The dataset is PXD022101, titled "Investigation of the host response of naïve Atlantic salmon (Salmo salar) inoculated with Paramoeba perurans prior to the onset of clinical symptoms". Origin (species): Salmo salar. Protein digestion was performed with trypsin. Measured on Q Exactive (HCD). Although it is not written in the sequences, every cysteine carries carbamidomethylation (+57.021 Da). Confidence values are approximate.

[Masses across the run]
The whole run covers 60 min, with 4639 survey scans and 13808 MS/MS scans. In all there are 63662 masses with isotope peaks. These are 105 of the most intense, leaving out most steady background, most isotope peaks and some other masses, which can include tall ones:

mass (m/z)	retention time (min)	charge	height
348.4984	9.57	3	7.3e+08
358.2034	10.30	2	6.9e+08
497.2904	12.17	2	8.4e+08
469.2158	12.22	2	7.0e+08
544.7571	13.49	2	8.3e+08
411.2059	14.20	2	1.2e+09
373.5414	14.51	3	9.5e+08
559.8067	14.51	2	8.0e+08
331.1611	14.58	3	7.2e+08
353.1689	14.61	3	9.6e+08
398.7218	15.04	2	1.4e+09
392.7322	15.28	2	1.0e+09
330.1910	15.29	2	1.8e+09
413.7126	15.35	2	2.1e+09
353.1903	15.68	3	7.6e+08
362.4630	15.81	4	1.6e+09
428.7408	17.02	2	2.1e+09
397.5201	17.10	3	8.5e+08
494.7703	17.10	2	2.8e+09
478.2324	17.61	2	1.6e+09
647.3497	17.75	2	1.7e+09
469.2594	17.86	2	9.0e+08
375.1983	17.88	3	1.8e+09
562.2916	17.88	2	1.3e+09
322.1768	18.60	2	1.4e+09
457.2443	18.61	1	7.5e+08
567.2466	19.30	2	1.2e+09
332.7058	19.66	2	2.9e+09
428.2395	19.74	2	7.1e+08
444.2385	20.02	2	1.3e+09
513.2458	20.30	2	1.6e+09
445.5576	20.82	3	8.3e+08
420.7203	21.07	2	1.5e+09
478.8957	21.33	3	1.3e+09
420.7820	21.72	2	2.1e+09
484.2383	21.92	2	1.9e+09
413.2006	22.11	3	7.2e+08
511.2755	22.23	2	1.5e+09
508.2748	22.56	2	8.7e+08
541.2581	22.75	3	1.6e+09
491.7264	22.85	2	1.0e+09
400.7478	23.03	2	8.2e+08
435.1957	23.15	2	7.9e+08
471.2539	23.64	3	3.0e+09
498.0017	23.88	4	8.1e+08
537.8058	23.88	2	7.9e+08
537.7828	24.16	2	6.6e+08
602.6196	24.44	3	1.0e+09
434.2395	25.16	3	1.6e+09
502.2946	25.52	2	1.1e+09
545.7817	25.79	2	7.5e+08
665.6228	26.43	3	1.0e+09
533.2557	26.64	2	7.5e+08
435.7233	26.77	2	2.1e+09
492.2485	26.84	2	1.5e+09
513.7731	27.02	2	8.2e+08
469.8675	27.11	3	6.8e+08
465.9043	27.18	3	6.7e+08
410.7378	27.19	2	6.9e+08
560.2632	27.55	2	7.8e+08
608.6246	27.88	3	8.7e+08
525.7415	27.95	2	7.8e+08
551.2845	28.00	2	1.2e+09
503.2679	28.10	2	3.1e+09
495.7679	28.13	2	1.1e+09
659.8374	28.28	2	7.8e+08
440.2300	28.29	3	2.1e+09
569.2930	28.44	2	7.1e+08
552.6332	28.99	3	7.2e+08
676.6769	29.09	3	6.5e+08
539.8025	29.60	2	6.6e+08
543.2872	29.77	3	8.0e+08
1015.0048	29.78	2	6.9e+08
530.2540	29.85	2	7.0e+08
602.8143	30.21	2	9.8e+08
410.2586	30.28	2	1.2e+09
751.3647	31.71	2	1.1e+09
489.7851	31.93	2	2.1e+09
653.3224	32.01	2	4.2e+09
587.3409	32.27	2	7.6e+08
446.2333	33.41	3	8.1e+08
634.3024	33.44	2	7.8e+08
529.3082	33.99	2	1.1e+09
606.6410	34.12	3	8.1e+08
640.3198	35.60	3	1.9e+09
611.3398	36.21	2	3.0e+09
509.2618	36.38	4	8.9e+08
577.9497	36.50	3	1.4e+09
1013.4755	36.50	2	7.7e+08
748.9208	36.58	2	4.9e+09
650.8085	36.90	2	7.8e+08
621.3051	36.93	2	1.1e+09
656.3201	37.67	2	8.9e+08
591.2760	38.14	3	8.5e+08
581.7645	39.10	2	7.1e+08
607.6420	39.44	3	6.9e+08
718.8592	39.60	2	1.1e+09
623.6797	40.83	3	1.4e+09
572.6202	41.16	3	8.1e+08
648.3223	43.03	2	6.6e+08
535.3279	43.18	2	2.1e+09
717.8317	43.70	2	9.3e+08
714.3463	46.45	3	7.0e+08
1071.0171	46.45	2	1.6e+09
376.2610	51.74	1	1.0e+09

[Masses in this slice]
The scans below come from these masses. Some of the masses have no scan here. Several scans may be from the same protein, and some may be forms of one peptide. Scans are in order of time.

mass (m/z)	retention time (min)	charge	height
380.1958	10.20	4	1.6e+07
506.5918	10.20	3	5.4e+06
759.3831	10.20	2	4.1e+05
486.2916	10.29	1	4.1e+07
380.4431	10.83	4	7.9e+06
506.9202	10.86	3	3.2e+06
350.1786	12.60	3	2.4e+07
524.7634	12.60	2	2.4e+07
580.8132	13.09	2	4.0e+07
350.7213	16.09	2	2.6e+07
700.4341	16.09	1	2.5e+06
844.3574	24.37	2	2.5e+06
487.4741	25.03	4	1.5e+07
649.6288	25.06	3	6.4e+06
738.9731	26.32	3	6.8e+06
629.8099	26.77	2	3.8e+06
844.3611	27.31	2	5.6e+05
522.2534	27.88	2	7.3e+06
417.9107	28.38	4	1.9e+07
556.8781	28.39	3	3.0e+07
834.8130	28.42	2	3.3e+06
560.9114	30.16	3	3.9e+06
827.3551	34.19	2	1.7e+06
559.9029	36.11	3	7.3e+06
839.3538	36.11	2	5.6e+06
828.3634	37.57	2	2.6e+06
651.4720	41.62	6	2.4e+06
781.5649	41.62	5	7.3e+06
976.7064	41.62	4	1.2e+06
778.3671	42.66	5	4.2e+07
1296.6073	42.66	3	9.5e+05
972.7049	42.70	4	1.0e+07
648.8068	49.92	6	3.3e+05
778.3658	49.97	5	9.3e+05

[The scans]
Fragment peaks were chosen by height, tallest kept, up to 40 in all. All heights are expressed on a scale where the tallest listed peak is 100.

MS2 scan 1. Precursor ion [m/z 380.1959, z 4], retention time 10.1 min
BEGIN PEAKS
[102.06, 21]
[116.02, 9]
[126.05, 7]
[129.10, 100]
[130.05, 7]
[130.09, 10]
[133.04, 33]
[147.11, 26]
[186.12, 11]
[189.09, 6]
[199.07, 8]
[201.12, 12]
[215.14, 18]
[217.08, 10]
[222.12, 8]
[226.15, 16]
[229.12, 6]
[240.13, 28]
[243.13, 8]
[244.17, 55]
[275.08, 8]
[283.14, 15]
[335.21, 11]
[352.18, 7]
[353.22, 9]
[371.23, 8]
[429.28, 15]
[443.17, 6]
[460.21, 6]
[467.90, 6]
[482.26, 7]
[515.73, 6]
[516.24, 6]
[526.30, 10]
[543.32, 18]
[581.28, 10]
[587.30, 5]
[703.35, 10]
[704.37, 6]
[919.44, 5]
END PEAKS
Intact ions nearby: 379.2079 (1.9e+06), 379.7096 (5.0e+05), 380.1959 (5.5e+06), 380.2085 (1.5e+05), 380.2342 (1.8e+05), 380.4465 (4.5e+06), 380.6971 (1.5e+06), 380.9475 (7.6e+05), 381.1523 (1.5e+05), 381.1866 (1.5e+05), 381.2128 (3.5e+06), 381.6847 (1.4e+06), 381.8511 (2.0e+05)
Possible identities:
1) VEKLESECNGKPK | very strong
Ions assigned: 129.10 is y1-H2O | 244.17 is y2 | 133.04 is immonium C(cam) | 147.11 is y1 | 102.06 is immonium E | 543.32 is y5 | 226.15 is y2-H2O | 429.28 is y4 | 201.12 is a2 | 703.35 is y6 | 526.30 is y5-NH3 | 581.28 is y10++ | 130.09 is y1-NH3 | 353.22 is internal-EKL-H2O | 371.23 is internal-EKL | 352.18 is y6++ | 229.12 is b2 | 516.24 is y9-NH3++ | 515.73 is y9-H2O++ | 460.21 is y8++ | 919.44 is y8

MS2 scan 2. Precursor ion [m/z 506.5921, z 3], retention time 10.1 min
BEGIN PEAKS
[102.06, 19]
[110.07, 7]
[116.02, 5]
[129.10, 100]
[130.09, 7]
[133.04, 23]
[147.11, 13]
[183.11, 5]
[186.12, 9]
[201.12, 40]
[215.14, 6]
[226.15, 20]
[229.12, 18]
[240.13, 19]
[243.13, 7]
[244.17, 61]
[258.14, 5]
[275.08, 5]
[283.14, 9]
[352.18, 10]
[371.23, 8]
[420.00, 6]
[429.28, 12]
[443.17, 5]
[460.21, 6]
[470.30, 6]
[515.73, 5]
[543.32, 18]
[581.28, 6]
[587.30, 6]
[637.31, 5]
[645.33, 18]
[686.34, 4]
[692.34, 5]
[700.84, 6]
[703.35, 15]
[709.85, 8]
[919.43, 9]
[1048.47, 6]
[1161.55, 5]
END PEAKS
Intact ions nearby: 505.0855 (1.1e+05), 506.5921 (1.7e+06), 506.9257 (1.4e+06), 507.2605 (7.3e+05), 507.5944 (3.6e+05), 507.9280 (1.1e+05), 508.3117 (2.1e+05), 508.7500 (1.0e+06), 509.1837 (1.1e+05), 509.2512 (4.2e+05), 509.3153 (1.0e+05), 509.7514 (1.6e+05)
Same neutral mass as scan 1, in a different charge state and at about the same time. Recurring here: that scan's y2, y4, y5, y6, y6++, y8, y8++ and y10++.
Possible identities:
1) VEKLESECNGKPK | very strong
Ions assigned: 129.10 is y1-H2O | 244.17 is y2 | 201.12 is a2 | 133.04 is immonium C(cam) | 226.15 is y2-H2O | 102.06 is immonium E | 240.13 is internal-EK-H2O | 229.12 is b2 | 645.33 is y11++ | 543.32 is y5 | 703.35 is y6 | 147.11 is y1 | 429.28 is y4 | 352.18 is y6++ | 186.12 is internal-GK | 919.43 is y8 | 709.85 is y12++ | 371.23 is internal-EKL | 243.13 is internal-LE | 130.09 is y1-NH3 | 700.84 is y12-H2O++ | 1048.47 is y9 | 460.21 is y8++ | 470.30 is b4 | 215.14 is internal-LE-CO | 581.28 is y10++ | 275.08 is internal-CN | 515.73 is y9-H2O++ | 258.14 is internal-EK | 1161.55 is y10 | 686.34 is b12++

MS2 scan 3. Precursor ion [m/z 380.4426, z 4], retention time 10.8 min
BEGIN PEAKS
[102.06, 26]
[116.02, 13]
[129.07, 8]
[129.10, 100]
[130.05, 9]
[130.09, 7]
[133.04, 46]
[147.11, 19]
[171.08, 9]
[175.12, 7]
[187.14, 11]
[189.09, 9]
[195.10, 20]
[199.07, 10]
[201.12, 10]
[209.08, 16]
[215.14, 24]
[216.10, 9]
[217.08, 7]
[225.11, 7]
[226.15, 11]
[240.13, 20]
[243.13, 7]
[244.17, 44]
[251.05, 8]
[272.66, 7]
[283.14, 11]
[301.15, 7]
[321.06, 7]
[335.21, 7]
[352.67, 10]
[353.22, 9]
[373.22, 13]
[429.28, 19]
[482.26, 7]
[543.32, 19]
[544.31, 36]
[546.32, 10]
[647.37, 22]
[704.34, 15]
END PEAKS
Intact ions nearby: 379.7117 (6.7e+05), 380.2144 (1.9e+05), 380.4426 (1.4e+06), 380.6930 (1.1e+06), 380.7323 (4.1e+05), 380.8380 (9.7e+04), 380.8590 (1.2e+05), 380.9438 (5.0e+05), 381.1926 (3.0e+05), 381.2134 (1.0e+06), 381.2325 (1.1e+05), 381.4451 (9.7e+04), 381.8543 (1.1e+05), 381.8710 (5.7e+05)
Against scan 1, the neutral mass is about 0.99 Da heavier. Shared peaks include scan 1's y1, y2 and y4. Moved by the same mass, divided by the ion's charge: that scan's y5 to 544.31, y6 to 704.34, y6++ to 352.67.
Possible identities:
1) VEKLESECN[+0.9840]GKPK | strong
Ions assigned: 129.10 is y1-H2O | 133.04 is immonium C(cam) | 244.17 is y2 | 544.31 is y5 | 102.06 is immonium E | 215.14 is y4++ | 147.11 is y1 | 429.28 is y4 | 704.34 is y6 | 226.15 is y2-H2O | 352.67 is y6++ | 201.12 is a2 | 272.66 is y5++ | 130.09 is y1-NH3 | 301.15 is internal-N[+0.9840]GK

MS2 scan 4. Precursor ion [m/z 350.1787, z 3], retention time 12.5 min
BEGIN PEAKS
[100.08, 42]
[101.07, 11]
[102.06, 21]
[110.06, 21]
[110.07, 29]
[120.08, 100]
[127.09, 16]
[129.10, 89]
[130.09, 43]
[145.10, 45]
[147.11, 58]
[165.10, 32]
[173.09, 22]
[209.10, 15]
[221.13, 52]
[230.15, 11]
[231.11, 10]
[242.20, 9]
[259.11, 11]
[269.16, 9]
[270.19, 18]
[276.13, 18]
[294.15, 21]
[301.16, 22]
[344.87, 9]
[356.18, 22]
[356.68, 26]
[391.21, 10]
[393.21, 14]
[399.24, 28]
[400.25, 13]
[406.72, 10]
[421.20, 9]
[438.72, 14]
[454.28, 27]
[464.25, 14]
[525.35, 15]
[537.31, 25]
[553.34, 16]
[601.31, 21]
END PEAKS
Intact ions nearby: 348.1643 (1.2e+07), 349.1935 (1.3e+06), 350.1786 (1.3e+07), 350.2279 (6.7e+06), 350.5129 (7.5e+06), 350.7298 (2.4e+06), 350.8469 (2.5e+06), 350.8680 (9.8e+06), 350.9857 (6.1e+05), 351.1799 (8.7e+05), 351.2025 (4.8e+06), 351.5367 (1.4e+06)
Possible identities:
1) ATFQHAVM[+15.9949]K | very strong
Ions assigned: 120.08 is immonium F | 129.10 is y1-H2O | 147.11 is y1 | 145.10 is a2 | 130.09 is y1-NH3 | 110.07 is immonium H | 356.68 is y6-NH3++ | 537.31 is y5-CH4SO | 173.09 is b2 | 301.16 is y5++ | 294.15 is y2 | 601.31 is y5 | 276.13 is internal-FQ | 209.10 is internal-HA | 393.21 is y3 | 438.72 is y7++ | 464.25 is y4 | 400.25 is y4-CH4SO | 230.15 is y2-CH4SO | 101.07 is immonium Q | 406.72 is y7-CH4SO++ | 269.16 is y5-CH4SO++

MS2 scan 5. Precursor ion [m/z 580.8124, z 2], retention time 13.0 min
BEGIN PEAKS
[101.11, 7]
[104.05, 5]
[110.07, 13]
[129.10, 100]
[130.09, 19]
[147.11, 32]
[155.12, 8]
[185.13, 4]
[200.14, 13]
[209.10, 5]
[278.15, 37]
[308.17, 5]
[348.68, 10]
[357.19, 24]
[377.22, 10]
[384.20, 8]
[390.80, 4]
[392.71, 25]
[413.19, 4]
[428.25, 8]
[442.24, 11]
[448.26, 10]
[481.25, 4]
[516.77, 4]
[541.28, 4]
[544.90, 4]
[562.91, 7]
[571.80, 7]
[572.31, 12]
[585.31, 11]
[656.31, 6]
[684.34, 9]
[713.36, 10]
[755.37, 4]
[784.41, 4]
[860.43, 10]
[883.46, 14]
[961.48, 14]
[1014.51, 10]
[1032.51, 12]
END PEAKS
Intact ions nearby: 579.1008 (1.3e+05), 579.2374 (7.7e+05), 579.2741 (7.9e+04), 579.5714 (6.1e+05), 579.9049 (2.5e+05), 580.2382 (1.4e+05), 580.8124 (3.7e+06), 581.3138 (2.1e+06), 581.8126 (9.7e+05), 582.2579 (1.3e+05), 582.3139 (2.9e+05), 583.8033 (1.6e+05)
Possible identities:
1) KATFQHAVMK | strong
Ions assigned: 129.10 is y1-H2O | 278.15 is y2 | 147.11 is y1 | 392.71 is b7++ | 357.19 is b6++ | 130.09 is y1-NH3 | 883.46 is b8 | 961.48 is y8 | 200.14 is b2 | 110.07 is immonium H | 572.31 is precursor-NH3++ | 1032.51 is y9 | 442.24 is b8++ | 377.22 is y3 | 1014.51 is b9 | 860.43 is y7 | 448.26 is b4 | 713.36 is b6 | 348.68 is b6-NH3++ | 384.20 is b7-NH3++ | 571.80 is precursor-H2O++ | 101.11 is a1 | 209.10 is internal-HA | 308.17 is internal-HAV | 104.05 is immonium M | 516.77 is y9++ | 481.25 is y8++ | 784.41 is b7 | 413.19 is internal-FQH

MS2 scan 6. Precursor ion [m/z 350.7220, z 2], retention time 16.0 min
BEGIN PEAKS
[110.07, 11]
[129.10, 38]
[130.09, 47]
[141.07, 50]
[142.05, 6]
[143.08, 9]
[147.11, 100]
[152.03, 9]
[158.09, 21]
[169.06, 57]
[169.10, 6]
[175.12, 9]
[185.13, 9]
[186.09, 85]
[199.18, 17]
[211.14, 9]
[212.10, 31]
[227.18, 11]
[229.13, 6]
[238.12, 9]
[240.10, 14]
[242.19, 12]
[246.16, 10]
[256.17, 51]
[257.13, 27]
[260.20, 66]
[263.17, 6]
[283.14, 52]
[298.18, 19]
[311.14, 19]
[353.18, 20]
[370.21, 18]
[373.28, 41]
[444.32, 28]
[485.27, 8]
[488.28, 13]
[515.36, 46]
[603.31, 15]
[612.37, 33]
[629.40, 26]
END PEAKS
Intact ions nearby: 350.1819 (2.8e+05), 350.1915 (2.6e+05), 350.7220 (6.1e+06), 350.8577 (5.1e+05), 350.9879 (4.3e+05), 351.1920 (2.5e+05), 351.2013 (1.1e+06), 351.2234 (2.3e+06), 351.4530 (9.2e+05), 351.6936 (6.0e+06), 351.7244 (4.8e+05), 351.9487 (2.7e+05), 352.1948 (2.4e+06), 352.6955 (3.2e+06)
Possible identities:
1) ANAALLK | very strong
Ions assigned: 147.11 is y1 | 186.09 is b2 | 260.20 is y2 | 169.06 is b2-NH3 | 256.17 is internal-AAL | 130.09 is y1-NH3 | 515.36 is y5 | 373.28 is y3 | 129.10 is y1-H2O | 612.37 is y6-NH3 | 444.32 is y4 | 257.13 is b3 | 629.40 is y6 | 158.09 is a2 | 311.14 is b4-NH3 | 370.21 is internal-NAAL | 199.18 is internal-LL-CO | 240.10 is b3-NH3 | 242.19 is y2-H2O | 227.18 is internal-LL | 143.08 is internal-AA | 185.13 is internal-AL | 229.13 is a3

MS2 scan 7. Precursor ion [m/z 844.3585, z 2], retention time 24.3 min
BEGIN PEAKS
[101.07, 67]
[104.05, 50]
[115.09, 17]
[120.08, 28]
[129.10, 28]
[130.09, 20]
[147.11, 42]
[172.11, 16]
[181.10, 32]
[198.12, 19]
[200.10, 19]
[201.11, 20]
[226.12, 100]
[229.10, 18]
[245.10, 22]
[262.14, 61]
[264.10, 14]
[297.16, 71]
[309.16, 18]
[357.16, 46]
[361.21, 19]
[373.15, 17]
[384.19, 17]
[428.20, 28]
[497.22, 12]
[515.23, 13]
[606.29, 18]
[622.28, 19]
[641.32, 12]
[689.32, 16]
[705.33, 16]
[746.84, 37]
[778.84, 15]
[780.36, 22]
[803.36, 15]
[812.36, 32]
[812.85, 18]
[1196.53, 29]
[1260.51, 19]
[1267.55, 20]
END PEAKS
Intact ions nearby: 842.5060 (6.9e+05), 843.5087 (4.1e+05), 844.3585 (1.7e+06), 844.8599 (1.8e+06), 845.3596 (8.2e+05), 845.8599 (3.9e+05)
Possible identities:
1) MPQASFQEM[+15.9949]GGM[+15.9949]VDK | very strong
Ions assigned: 297.16 is internal-PQA | 101.07 is immonium Q | 262.14 is y2 | 104.05 is immonium M | 357.16 is b3 | 147.11 is y1 | 746.84 is y14-CH4SO++ | 812.36 is precursor-CH4SO++ | 1196.53 is y11-CH4SO | 428.20 is b4 | 120.08 is immonium F | 129.10 is y1-H2O | 130.09 is y1-NH3 | 1267.55 is y12-CH4SO | 201.11 is a2 | 1260.51 is y11 | 622.28 is y6 | 361.21 is y3 | 229.10 is b2 | 384.19 is internal-PQAS | 705.33 is y7-CH4SO | 778.84 is y14++ | 515.23 is b5 | 497.22 is b5-H2O

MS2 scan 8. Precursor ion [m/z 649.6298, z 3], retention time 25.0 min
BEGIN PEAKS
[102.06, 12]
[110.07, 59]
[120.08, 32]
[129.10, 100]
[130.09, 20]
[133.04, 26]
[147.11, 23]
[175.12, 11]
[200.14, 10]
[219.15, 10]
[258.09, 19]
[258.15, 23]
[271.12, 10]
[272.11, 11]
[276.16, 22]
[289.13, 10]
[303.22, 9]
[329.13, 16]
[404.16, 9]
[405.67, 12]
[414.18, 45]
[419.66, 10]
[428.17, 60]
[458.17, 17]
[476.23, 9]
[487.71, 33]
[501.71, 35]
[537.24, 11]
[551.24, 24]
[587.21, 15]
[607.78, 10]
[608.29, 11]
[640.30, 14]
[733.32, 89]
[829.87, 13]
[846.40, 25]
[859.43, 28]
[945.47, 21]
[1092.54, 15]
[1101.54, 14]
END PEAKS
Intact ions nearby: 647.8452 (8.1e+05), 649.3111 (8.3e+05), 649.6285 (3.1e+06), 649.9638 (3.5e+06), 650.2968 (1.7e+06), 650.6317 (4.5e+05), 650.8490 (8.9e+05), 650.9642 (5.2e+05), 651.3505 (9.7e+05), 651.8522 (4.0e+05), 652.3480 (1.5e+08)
Possible identities:
1) CKDEQGHFVLPCAEEK | very strong
Ions assigned: 129.10 is y1-H2O | 733.32 is y6 | 428.17 is b7++ | 110.07 is immonium H | 501.71 is b8++ | 120.08 is immonium F | 133.04 is a1 | 846.40 is y7 | 551.24 is b9++ | 147.11 is y1 | 258.15 is y2-H2O | 276.16 is y2 | 945.47 is y8 | 130.09 is y1-NH3 | 258.09 is internal-PC | 458.17 is internal-PCAE | 329.13 is internal-PCA | 587.21 is internal-PCAEE | 1092.54 is y9 | 829.87 is y14++ | 102.06 is immonium E | 272.11 is b2-NH3 | 608.29 is b10++ 13C | 607.78 is b10++ | 289.13 is b2 | 271.12 is b2-H2O | 419.66 is b7-NH3++ | 476.23 is y4 | 404.16 is b3

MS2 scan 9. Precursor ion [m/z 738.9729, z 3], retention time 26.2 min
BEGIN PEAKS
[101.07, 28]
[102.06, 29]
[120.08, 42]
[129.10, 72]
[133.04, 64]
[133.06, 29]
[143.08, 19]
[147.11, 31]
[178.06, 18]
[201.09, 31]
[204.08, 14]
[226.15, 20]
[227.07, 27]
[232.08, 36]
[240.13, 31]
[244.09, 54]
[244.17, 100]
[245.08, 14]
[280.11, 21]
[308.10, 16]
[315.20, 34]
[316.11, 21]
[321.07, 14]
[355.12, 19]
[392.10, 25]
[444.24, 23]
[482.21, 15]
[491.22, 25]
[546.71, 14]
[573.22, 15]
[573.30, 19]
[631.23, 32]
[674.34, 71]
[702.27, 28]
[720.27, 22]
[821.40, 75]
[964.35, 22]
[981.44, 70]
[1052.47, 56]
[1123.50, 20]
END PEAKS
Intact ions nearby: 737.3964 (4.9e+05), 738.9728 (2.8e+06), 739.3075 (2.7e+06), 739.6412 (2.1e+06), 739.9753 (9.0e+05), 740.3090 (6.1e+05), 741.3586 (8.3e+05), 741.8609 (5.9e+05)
Possible identities:
1) EKCCAAEDQAACFTEEAPK | very strong
Ions assigned: 244.17 is y2 | 821.40 is y7 | 129.10 is y1-H2O | 674.34 is y6 | 981.44 is y8 | 133.04 is immonium C(cam) | 1052.47 is y9 | 244.09 is internal-DQ | 120.08 is immonium F | 232.08 is internal-CA | 315.20 is y3 | 631.23 is b5-H2O | 201.09 is internal-AE | 147.11 is y1 | 240.13 is b2-H2O | 102.06 is a1 | 702.27 is b6-H2O | 101.07 is immonium Q | 227.07 is internal-ED-H2O | 392.10 is internal-CCA | 491.22 is y8++ | 444.24 is y4 | 964.35 is b8 | 316.11 is b5-H2O++ | 280.11 is internal-CF-CO | 1123.50 is y10 | 226.15 is y2-H2O | 143.08 is internal-AA | 308.10 is internal-CF | 573.22 is b10-H2O++ | 482.21 is y8-H2O++ | 245.08 is internal-ED | 321.07 is internal-CC | 546.71 is b9++ | 204.08 is internal-CA-CO

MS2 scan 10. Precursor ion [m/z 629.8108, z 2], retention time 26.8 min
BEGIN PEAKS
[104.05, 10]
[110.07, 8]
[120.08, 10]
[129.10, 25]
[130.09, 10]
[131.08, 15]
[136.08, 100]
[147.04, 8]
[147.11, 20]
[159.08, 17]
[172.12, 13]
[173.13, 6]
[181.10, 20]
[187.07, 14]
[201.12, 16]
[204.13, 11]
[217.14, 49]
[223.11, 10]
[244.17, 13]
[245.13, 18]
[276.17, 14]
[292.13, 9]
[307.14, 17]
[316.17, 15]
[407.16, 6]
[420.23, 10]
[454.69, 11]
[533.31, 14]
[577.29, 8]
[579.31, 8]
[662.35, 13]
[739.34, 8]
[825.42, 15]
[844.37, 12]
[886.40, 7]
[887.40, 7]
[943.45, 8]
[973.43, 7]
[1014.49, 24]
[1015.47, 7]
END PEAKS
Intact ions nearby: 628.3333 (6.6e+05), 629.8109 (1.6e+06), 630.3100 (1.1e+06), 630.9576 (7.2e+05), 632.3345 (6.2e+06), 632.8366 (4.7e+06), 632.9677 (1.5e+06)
Possible identities:
1) MIAVYETANPK, carrying a sodium ion in place of a proton (+21.982 Da) at an undetermined site | strong
Ions assigned: 136.08 is immonium Y | 217.14 is a2 | 129.10 is y1-H2O | 1014.49 is y9 | 147.11 is y1 | 245.13 is b2 | 316.17 is b3 | 244.17 is y2 | 844.37 is y7 | 130.09 is y1-NH3 | 104.05 is immonium M | 943.45 is y8 | 1015.47 is b9

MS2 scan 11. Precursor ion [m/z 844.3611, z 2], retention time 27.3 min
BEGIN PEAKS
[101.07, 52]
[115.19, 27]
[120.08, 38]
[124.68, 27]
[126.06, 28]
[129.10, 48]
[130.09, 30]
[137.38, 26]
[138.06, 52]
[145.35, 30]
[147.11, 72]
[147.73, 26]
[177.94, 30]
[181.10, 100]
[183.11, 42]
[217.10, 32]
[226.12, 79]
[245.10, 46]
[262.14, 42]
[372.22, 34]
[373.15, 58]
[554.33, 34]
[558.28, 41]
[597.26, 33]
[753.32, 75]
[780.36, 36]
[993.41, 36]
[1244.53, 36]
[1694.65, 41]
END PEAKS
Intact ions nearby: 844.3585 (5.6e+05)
Possible identities:
1) M[+15.9949]PQASFQEM[+15.9949]GGMVDK | moderate
2) M[+15.9949]PQASFQEMGGM[+15.9949]VDK | very weak
Ions assigned for the first candidate: 181.10 is b2-CH4SO | 753.32 is y7 | 147.11 is y1 | 373.15 is b3 | 101.07 is immonium Q | 129.10 is y1-H2O | 245.10 is b2 | 262.14 is y2 | 120.08 is immonium F | 1244.53 is y11 | 993.41 is y9-NH3 | 217.10 is a2 | 130.09 is y1-NH3

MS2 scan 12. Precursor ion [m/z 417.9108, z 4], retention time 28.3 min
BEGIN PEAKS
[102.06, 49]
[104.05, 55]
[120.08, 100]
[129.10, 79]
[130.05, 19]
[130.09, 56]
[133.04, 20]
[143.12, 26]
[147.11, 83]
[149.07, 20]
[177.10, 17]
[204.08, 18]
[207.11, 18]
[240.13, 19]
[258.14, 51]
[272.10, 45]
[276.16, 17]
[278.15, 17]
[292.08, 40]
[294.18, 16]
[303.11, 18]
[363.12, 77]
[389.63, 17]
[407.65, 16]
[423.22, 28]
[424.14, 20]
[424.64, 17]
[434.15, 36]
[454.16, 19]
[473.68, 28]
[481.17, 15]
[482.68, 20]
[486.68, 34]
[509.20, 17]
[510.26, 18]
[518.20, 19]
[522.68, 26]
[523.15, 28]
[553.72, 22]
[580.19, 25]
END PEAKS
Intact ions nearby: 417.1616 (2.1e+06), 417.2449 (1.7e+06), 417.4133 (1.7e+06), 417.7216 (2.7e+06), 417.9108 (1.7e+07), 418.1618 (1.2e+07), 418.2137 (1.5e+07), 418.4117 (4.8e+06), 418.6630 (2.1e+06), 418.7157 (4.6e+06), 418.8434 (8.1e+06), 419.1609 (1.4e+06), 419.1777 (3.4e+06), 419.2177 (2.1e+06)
Possible identities:
1) MCAAEAAVSDDSFEK, carrying a calcium ion in place of two protons (+37.947 Da) at an undetermined site | strong
Ions assigned: 120.08 is immonium F | 147.11 is y1 | 129.10 is y1-H2O | 363.12 is b3 | 130.09 is y1-NH3 | 104.05 is immonium M | 258.14 is y2-H2O | 102.06 is immonium E | 292.08 is b2 | 434.15 is b4 | 473.68 is y8-H2O++ | 423.22 is y3 | 553.72 is y10++ | 482.68 is y8++ | 133.04 is immonium C(cam) | 424.14 is y7-H2O++ | 518.20 is y9++ | 510.26 is y4 | 303.11 is internal-CAA | 424.64 is y7-NH3++ | 389.63 is y6++ | 509.20 is y9-H2O++ | 276.16 is y2

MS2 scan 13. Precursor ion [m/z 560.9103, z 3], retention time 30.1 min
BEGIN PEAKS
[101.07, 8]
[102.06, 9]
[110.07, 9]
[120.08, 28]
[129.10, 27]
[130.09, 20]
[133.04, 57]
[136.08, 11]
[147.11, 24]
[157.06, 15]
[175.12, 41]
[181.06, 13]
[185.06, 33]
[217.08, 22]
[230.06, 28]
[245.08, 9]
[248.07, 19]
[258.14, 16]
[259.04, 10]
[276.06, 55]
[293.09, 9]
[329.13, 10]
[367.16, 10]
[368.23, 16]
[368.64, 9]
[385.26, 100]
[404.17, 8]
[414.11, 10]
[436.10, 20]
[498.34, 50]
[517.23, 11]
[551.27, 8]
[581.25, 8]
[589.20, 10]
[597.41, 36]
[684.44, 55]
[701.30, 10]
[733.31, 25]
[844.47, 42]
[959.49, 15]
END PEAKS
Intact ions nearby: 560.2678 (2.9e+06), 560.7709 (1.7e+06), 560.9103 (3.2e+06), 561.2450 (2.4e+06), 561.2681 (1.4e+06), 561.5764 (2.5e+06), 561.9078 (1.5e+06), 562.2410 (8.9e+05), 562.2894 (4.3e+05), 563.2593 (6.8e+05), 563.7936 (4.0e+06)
Possible identities:
1) DEQGHFVLPCAEEK with a sodium ion in place of a proton (+21.982 Da) (unlocalised) | weak
Ions assigned: 133.04 is immonium C(cam) | 120.08 is immonium F | 129.10 is y1-H2O | 733.31 is y6 | 147.11 is y1 | 130.09 is y1-NH3 | 258.14 is y2-H2O | 589.20 is b5 | 367.16 is y6++ | 368.64 is b6++ | 102.06 is immonium E | 110.07 is immonium H | 101.07 is immonium Q

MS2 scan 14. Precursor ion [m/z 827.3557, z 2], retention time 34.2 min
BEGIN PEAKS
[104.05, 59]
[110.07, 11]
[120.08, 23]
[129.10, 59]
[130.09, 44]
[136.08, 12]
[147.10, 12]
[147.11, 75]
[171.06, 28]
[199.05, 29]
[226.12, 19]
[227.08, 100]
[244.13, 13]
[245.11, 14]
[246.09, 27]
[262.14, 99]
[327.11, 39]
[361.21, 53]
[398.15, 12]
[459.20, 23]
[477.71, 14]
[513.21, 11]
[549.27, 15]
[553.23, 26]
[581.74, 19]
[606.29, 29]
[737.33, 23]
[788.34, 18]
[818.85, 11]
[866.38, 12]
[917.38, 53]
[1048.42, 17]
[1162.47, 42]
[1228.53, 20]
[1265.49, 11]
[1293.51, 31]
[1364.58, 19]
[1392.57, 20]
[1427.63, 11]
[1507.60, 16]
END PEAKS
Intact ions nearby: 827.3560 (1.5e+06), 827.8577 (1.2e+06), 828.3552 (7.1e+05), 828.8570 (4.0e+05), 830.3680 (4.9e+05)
Possible identities: none found

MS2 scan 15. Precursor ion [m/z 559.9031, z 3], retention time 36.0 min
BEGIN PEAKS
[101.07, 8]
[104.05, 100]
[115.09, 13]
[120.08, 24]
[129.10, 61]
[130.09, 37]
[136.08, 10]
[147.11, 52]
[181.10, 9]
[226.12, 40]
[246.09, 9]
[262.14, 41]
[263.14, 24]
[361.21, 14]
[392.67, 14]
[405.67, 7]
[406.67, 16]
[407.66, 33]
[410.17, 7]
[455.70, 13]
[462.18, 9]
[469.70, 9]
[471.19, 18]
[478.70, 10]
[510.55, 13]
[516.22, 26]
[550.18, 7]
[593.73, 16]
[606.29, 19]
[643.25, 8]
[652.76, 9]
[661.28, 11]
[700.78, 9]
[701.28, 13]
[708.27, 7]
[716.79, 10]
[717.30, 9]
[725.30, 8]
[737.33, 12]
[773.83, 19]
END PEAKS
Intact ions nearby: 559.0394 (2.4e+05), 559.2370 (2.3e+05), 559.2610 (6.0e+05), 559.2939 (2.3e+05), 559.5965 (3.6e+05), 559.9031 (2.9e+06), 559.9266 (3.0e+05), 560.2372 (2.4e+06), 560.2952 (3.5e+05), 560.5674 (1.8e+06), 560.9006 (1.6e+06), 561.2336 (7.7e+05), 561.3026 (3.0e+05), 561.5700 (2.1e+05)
Compared with scan 7, this peptide measures about 10.01 Da lighter. The peaks in common include scan 7's y1, y2 and y3. Shifted by that mass, divided by the ion's charge: that scan's y14++ to 773.83.
Possible identities:
1) MPQASFQEMGGMVDK with a sodium ion in place of a proton (+21.982 Da) (unlocalised) | strong
Ions assigned: 104.05 is immonium M | 129.10 is y1-H2O | 147.11 is y1 | 262.14 is y2 | 226.12 is internal-PQ | 130.09 is y1-NH3 | 516.22 is y14+++ | 120.08 is immonium F | 606.29 is y6 | 773.83 is y14++ | 361.21 is y3 | 737.33 is y7 | 661.28 is y12++ | 716.79 is y13-NH3++ | 246.09 is internal-MGG | 652.76 is y12-NH3++ | 101.07 is immonium Q | 725.30 is y13++

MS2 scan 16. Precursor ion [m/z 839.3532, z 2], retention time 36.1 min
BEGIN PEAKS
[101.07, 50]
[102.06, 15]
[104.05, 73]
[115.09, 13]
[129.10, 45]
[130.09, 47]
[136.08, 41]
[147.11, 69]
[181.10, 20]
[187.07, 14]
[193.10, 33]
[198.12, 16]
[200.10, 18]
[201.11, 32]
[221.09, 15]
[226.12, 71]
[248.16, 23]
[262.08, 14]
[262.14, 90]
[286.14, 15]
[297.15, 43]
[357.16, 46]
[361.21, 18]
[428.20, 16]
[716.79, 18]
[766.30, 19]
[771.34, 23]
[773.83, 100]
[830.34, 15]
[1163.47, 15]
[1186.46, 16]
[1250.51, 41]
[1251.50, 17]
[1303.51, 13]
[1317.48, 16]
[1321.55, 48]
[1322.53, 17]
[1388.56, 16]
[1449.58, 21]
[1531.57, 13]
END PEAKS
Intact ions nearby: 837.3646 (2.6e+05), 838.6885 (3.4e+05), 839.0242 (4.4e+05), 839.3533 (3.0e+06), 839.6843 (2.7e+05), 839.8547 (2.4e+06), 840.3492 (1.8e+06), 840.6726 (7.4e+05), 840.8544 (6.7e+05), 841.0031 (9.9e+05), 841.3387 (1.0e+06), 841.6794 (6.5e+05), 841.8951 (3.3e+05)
The same neutral mass as scan 15, in a different charge state and at about the same time. Shared peaks include that scan's y1, y2, y3 and y14++.
Possible identities:
1) MPQASFQEMGGMVDK + a sodium ion in place of a proton (+21.982 Da) (site open) | strong
Ions assigned: 773.83 is y14++ | 262.14 is y2 | 104.05 is immonium M | 226.12 is internal-PQ | 147.11 is y1 | 101.07 is immonium Q | 1321.55 is y12 | 130.09 is y1-NH3 | 357.16 is b3 | 129.10 is y1-H2O | 297.15 is internal-PQA | 1250.51 is y11 | 201.11 is a2 | 716.79 is y13-NH3++ | 200.10 is internal-QA | 361.21 is y3 | 428.20 is b4 | 1186.46 is b11 | 198.12 is internal-PQ-CO | 1163.47 is y10 | 830.34 is precursor-H2O++

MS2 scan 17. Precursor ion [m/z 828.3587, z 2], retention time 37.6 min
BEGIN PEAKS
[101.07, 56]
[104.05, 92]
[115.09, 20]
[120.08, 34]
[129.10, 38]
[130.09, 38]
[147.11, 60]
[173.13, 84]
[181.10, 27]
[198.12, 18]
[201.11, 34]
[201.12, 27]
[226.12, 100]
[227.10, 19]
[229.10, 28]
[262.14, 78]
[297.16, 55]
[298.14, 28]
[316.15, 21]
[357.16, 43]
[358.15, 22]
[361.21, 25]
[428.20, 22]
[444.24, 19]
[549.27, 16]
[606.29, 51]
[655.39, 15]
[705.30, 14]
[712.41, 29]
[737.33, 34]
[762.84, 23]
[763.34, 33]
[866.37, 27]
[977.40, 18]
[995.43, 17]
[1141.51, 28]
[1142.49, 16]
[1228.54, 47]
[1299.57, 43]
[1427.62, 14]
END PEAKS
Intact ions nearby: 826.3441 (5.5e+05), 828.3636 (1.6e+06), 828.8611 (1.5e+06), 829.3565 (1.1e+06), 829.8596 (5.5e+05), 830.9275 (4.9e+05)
Compared with scan 15, this peptide measures about 21.98 Da lighter. The peaks in common include that scan's y1, y2, y3, y6 and y7. Shifted by that mass, divided by the ion's charge: scan 15's y14++ to 762.84.
Possible identities:
1) MPQASFQEMGGMVDK | strong
Ions assigned: 226.12 is internal-PQ | 104.05 is immonium M | 262.14 is y2 | 147.11 is y1 | 101.07 is immonium Q | 297.16 is internal-PQA | 606.29 is y6 | 1228.54 is y11 | 357.16 is b3 | 1299.57 is y12 | 130.09 is y1-NH3 | 129.10 is y1-H2O | 201.11 is a2 | 120.08 is immonium F | 737.33 is y7 | 763.34 is y14++ 13C | 1141.51 is y10 | 229.10 is b2 | 866.37 is y8 | 361.21 is y3 | 762.84 is y14++ | 428.20 is b4 | 977.40 is y9-NH3 | 198.12 is internal-PQ-CO | 549.27 is y5 | 1427.62 is y13

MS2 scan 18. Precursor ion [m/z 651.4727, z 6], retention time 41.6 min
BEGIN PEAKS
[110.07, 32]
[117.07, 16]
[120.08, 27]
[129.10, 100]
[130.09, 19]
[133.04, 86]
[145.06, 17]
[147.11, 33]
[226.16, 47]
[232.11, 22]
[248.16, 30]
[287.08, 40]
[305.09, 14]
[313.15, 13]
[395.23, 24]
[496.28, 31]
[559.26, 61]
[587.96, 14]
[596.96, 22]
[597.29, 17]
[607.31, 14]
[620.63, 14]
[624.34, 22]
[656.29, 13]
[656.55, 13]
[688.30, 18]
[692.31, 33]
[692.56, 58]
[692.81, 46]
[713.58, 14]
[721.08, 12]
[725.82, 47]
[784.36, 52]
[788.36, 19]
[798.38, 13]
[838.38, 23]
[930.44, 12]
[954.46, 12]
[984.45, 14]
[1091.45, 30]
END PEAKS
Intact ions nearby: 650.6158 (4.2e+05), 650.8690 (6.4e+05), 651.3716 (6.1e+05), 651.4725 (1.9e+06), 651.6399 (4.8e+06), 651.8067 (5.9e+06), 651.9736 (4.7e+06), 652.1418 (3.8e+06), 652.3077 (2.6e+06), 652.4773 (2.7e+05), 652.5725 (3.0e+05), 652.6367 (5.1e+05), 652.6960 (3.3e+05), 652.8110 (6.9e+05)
Possible identities:
1) GSCVEAM[+15.9949]KPDPKPDGLSEHYDIHADIAAVCQTFTK | strong
Ions assigned: 129.10 is y1-H2O | 133.04 is immonium C(cam) | 784.36 is y6 | 287.08 is b3-H2O | 147.11 is y1 | 110.07 is immonium H | 496.28 is y4 | 1091.45 is b10 | 248.16 is y2 | 120.08 is immonium F | 395.23 is y3 | 624.34 is y5 | 130.09 is y1-NH3 | 145.06 is b2 | 117.07 is a2 | 607.31 is y5-NH3 | 305.09 is b3 | 954.46 is y8

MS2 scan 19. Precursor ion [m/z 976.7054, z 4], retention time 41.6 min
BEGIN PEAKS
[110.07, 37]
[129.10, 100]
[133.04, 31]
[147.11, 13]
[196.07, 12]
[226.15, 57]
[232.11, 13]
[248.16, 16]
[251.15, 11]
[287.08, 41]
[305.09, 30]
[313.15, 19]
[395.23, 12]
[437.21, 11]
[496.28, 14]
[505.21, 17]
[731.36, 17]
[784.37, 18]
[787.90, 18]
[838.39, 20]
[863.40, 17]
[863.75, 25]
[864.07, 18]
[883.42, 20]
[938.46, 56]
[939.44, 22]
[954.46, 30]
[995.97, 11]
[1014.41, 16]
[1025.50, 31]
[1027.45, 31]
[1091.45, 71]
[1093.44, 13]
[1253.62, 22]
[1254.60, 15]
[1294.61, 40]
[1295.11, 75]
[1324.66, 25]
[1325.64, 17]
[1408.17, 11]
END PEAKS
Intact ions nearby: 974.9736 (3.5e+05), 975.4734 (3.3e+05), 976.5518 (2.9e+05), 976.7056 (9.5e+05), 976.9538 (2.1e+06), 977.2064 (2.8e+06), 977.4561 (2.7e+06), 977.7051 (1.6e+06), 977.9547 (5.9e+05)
Same neutral mass as scan 18, in a different charge state and at about the same time. The peaks in common include that scan's b3, b10, y1, y2, y3, y4, y6 and y8.
Possible identities:
1) GSCVEAM[+15.9949]KPDPKPDGLSEHYDIHADIAAVCQTFTK | strong
Ions assigned: 129.10 is y1-H2O | 1295.11 is y23++ 13C | 1091.45 is b10 | 226.15 is internal-KP | 938.46 is y25+++ | 287.08 is b3-H2O | 1294.61 is y23++ | 110.07 is immonium H | 1027.45 is b10-CH4SO | 133.04 is immonium C(cam) | 1025.50 is y9 | 954.46 is y8 | 305.09 is b3 | 1324.66 is y12 | 1253.62 is y11 | 883.42 is y7 | 787.90 is y14++ | 784.37 is y6 | 863.40 is y23+++ | 731.36 is y13++ | 248.16 is y2 | 496.28 is y4 | 147.11 is y1 | 395.23 is y3 | 251.15 is internal-IH | 437.21 is internal-DIHA

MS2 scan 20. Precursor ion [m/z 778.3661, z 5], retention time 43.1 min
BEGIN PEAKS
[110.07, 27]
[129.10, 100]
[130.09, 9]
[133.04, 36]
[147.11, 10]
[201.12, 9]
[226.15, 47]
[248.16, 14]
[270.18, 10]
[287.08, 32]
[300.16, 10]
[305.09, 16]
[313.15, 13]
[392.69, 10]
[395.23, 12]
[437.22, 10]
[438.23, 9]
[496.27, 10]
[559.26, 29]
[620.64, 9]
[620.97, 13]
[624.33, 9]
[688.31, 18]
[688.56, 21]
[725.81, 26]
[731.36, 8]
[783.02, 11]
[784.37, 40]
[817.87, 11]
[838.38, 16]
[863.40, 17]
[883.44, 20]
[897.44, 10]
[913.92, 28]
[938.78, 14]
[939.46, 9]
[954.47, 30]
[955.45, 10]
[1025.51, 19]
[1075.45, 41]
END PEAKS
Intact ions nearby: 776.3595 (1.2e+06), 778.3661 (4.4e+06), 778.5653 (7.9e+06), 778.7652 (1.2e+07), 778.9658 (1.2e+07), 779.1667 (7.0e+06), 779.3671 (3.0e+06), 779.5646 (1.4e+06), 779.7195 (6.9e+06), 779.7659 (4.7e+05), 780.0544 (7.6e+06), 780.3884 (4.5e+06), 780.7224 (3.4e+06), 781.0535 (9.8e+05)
Relative to scan 19, this peptide measures about 16.00 Da lighter. The peaks in common include that scan's y3, y4, y6, y7, y8, y9, y13++ and y23+++. Moved by the same mass: that scan's b10 to 1075.45.
Possible identities:
1) GSCVEAMKPDPKPDGLSEHYDIHADIAAVCQTFTK | strong
Ions assigned: 129.10 is y1-H2O | 226.15 is internal-KP | 1075.45 is b10 | 784.37 is y6 | 133.04 is immonium C(cam) | 287.08 is b3-H2O | 954.47 is y8 | 110.07 is immonium H | 883.44 is y7 | 1025.51 is y9 | 863.40 is y23+++ | 305.09 is b3 | 248.16 is y2 | 395.23 is y3 | 496.27 is y4 | 392.69 is y6++ | 437.22 is internal-DIHA | 300.16 is internal-VEA | 147.11 is y1 | 624.33 is y5 | 438.23 is internal-KPDP | 130.09 is y1-NH3 | 201.12 is internal-LS | 731.36 is y13++

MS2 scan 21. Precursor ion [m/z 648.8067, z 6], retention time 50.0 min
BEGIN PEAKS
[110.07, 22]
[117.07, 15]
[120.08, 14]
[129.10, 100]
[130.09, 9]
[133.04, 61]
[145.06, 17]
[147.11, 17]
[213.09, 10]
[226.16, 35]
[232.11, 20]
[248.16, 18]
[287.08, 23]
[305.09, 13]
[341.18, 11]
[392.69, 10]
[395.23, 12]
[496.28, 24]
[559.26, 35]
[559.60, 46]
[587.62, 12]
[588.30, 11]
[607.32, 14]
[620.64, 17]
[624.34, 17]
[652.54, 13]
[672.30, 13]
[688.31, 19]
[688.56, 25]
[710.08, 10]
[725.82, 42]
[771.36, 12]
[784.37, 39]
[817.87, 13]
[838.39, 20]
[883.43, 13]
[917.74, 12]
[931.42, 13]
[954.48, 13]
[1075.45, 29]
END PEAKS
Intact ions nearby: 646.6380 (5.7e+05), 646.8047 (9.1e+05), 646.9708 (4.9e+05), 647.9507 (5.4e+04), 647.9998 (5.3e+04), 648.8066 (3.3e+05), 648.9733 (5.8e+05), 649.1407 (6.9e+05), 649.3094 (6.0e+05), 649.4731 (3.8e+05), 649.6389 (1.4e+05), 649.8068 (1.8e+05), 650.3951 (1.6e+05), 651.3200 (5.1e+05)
Same neutral mass as scan 20, at another charge, but 7 min later. Recurring here: that scan's y1, y2, y3, y4, y6, y6++, y7 and y8.
Possible identities:
1) GSCVEAMKPDPKPDGLSEHYDIHADIAAVCQTFTK | strong
Ions assigned: 129.10 is y1-H2O | 133.04 is immonium C(cam) | 784.37 is y6 | 1075.45 is b10 | 496.28 is y4 | 287.08 is b3-H2O | 110.07 is immonium H | 248.16 is y2 | 145.06 is b2 | 147.11 is y1 | 117.07 is a2 | 120.08 is immonium F | 954.48 is y8 | 883.43 is y7 | 305.09 is b3 | 395.23 is y3 | 341.18 is internal-KPD | 392.69 is y6++ | 130.09 is y1-NH3

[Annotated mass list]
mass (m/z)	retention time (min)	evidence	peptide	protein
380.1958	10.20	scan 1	VEKLESECNGKPK	Cerebellin-2 (A0ABM3CYA5)
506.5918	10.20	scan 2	VEKLESECNGKPK	Cerebellin-2 (A0ABM3CYA5)
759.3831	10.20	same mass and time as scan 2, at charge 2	VEKLESECNGKPK	Cerebellin-2 (A0ABM3CYA5)
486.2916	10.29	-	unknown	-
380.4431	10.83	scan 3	VEKLESECN[+0.9840]GKPK	Cerebellin-2 (A0ABM3CYA5)
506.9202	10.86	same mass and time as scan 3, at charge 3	VEKLESECN[+0.9840]GKPK	Cerebellin-2 (A0ABM3CYA5)
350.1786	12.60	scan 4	ATFQHAVM[+15.9949]K	alb1
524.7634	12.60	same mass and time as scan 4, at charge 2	ATFQHAVM[+15.9949]K	alb1
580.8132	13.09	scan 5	KATFQHAVMK	alb1
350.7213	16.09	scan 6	ANAALLK	Cerebellin-2 (A0ABM3CYA5)
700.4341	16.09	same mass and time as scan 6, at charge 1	ANAALLK	Cerebellin-2 (A0ABM3CYA5)
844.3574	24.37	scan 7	MPQASFQEM[+15.9949]GGM[+15.9949]VDK	alb1
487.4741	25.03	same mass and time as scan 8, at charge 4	CKDEQGHFVLPCAEEK	alb1
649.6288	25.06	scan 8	CKDEQGHFVLPCAEEK	alb1
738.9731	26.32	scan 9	EKCCAAEDQAACFTEEAPK	alb1
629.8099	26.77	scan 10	MIAVYETANPK plus a sodium ion in place of a proton (+21.982 Da), site not determined	Cerebellin-2 (A0ABM3CYA5)
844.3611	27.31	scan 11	M[+15.9949]PQASFQEM[+15.9949]GGMVDK (site uncertain)	alb1
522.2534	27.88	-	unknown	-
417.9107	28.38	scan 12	MCAAEAAVSDDSFEK with a calcium ion in place of two protons (+37.947 Da) (unlocalised)	alb1
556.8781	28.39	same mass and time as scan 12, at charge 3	MCAAEAAVSDDSFEK with a calcium ion in place of two protons (+37.947 Da) (unlocalised)	alb1
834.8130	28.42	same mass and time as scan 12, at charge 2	MCAAEAAVSDDSFEK with a calcium ion in place of two protons (+37.947 Da); the site is not settled	alb1
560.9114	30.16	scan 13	DEQGHFVLPCAEEK, carrying a sodium ion in place of a proton (+21.982 Da) at an undetermined site (only a guess)	alb1, if the peptide is right
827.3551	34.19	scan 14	unknown	-
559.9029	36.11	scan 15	MPQASFQEMGGMVDK + a sodium ion in place of a proton (+21.982 Da) (site open)	alb1
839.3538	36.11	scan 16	MPQASFQEMGGMVDK and a sodium ion in place of a proton (+21.982 Da), position not fixed by the fragments	alb1
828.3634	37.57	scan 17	MPQASFQEMGGMVDK	alb1
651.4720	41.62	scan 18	GSCVEAM[+15.9949]KPDPKPDGLSEHYDIHADIAAVCQTFTK	alb1
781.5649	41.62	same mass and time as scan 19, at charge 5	GSCVEAM[+15.9949]KPDPKPDGLSEHYDIHADIAAVCQTFTK	alb1
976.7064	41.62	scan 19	GSCVEAM[+15.9949]KPDPKPDGLSEHYDIHADIAAVCQTFTK	alb1
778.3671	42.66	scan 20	GSCVEAMKPDPKPDGLSEHYDIHADIAAVCQTFTK	alb1
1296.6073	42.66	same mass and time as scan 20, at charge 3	GSCVEAMKPDPKPDGLSEHYDIHADIAAVCQTFTK	alb1
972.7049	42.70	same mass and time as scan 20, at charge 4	GSCVEAMKPDPKPDGLSEHYDIHADIAAVCQTFTK	alb1
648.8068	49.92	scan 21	GSCVEAMKPDPKPDGLSEHYDIHADIAAVCQTFTK	alb1
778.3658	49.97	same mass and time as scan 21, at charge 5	GSCVEAMKPDPKPDGLSEHYDIHADIAAVCQTFTK	alb1

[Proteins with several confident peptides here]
- Scans 1, 2, 3, 6 and 10: 3 peptides of Cerebellin-2 (LOC123727253, A0ABM3CYA5). These scans cover residues 78-90, 157-163 and 168-178 of its 229 residues.
- Scans 4, 5, 7, 8, 9, 11, 12, 15, 16, 17, 18, 19, 20 and 21: 7 peptides of Albumin 1 (alb1, P21848). These scans cover residues 200-209, 241-255, 307-341, 413-427, 460-475 and 579-597 of its 608 residues. Scan 13 may belong here too.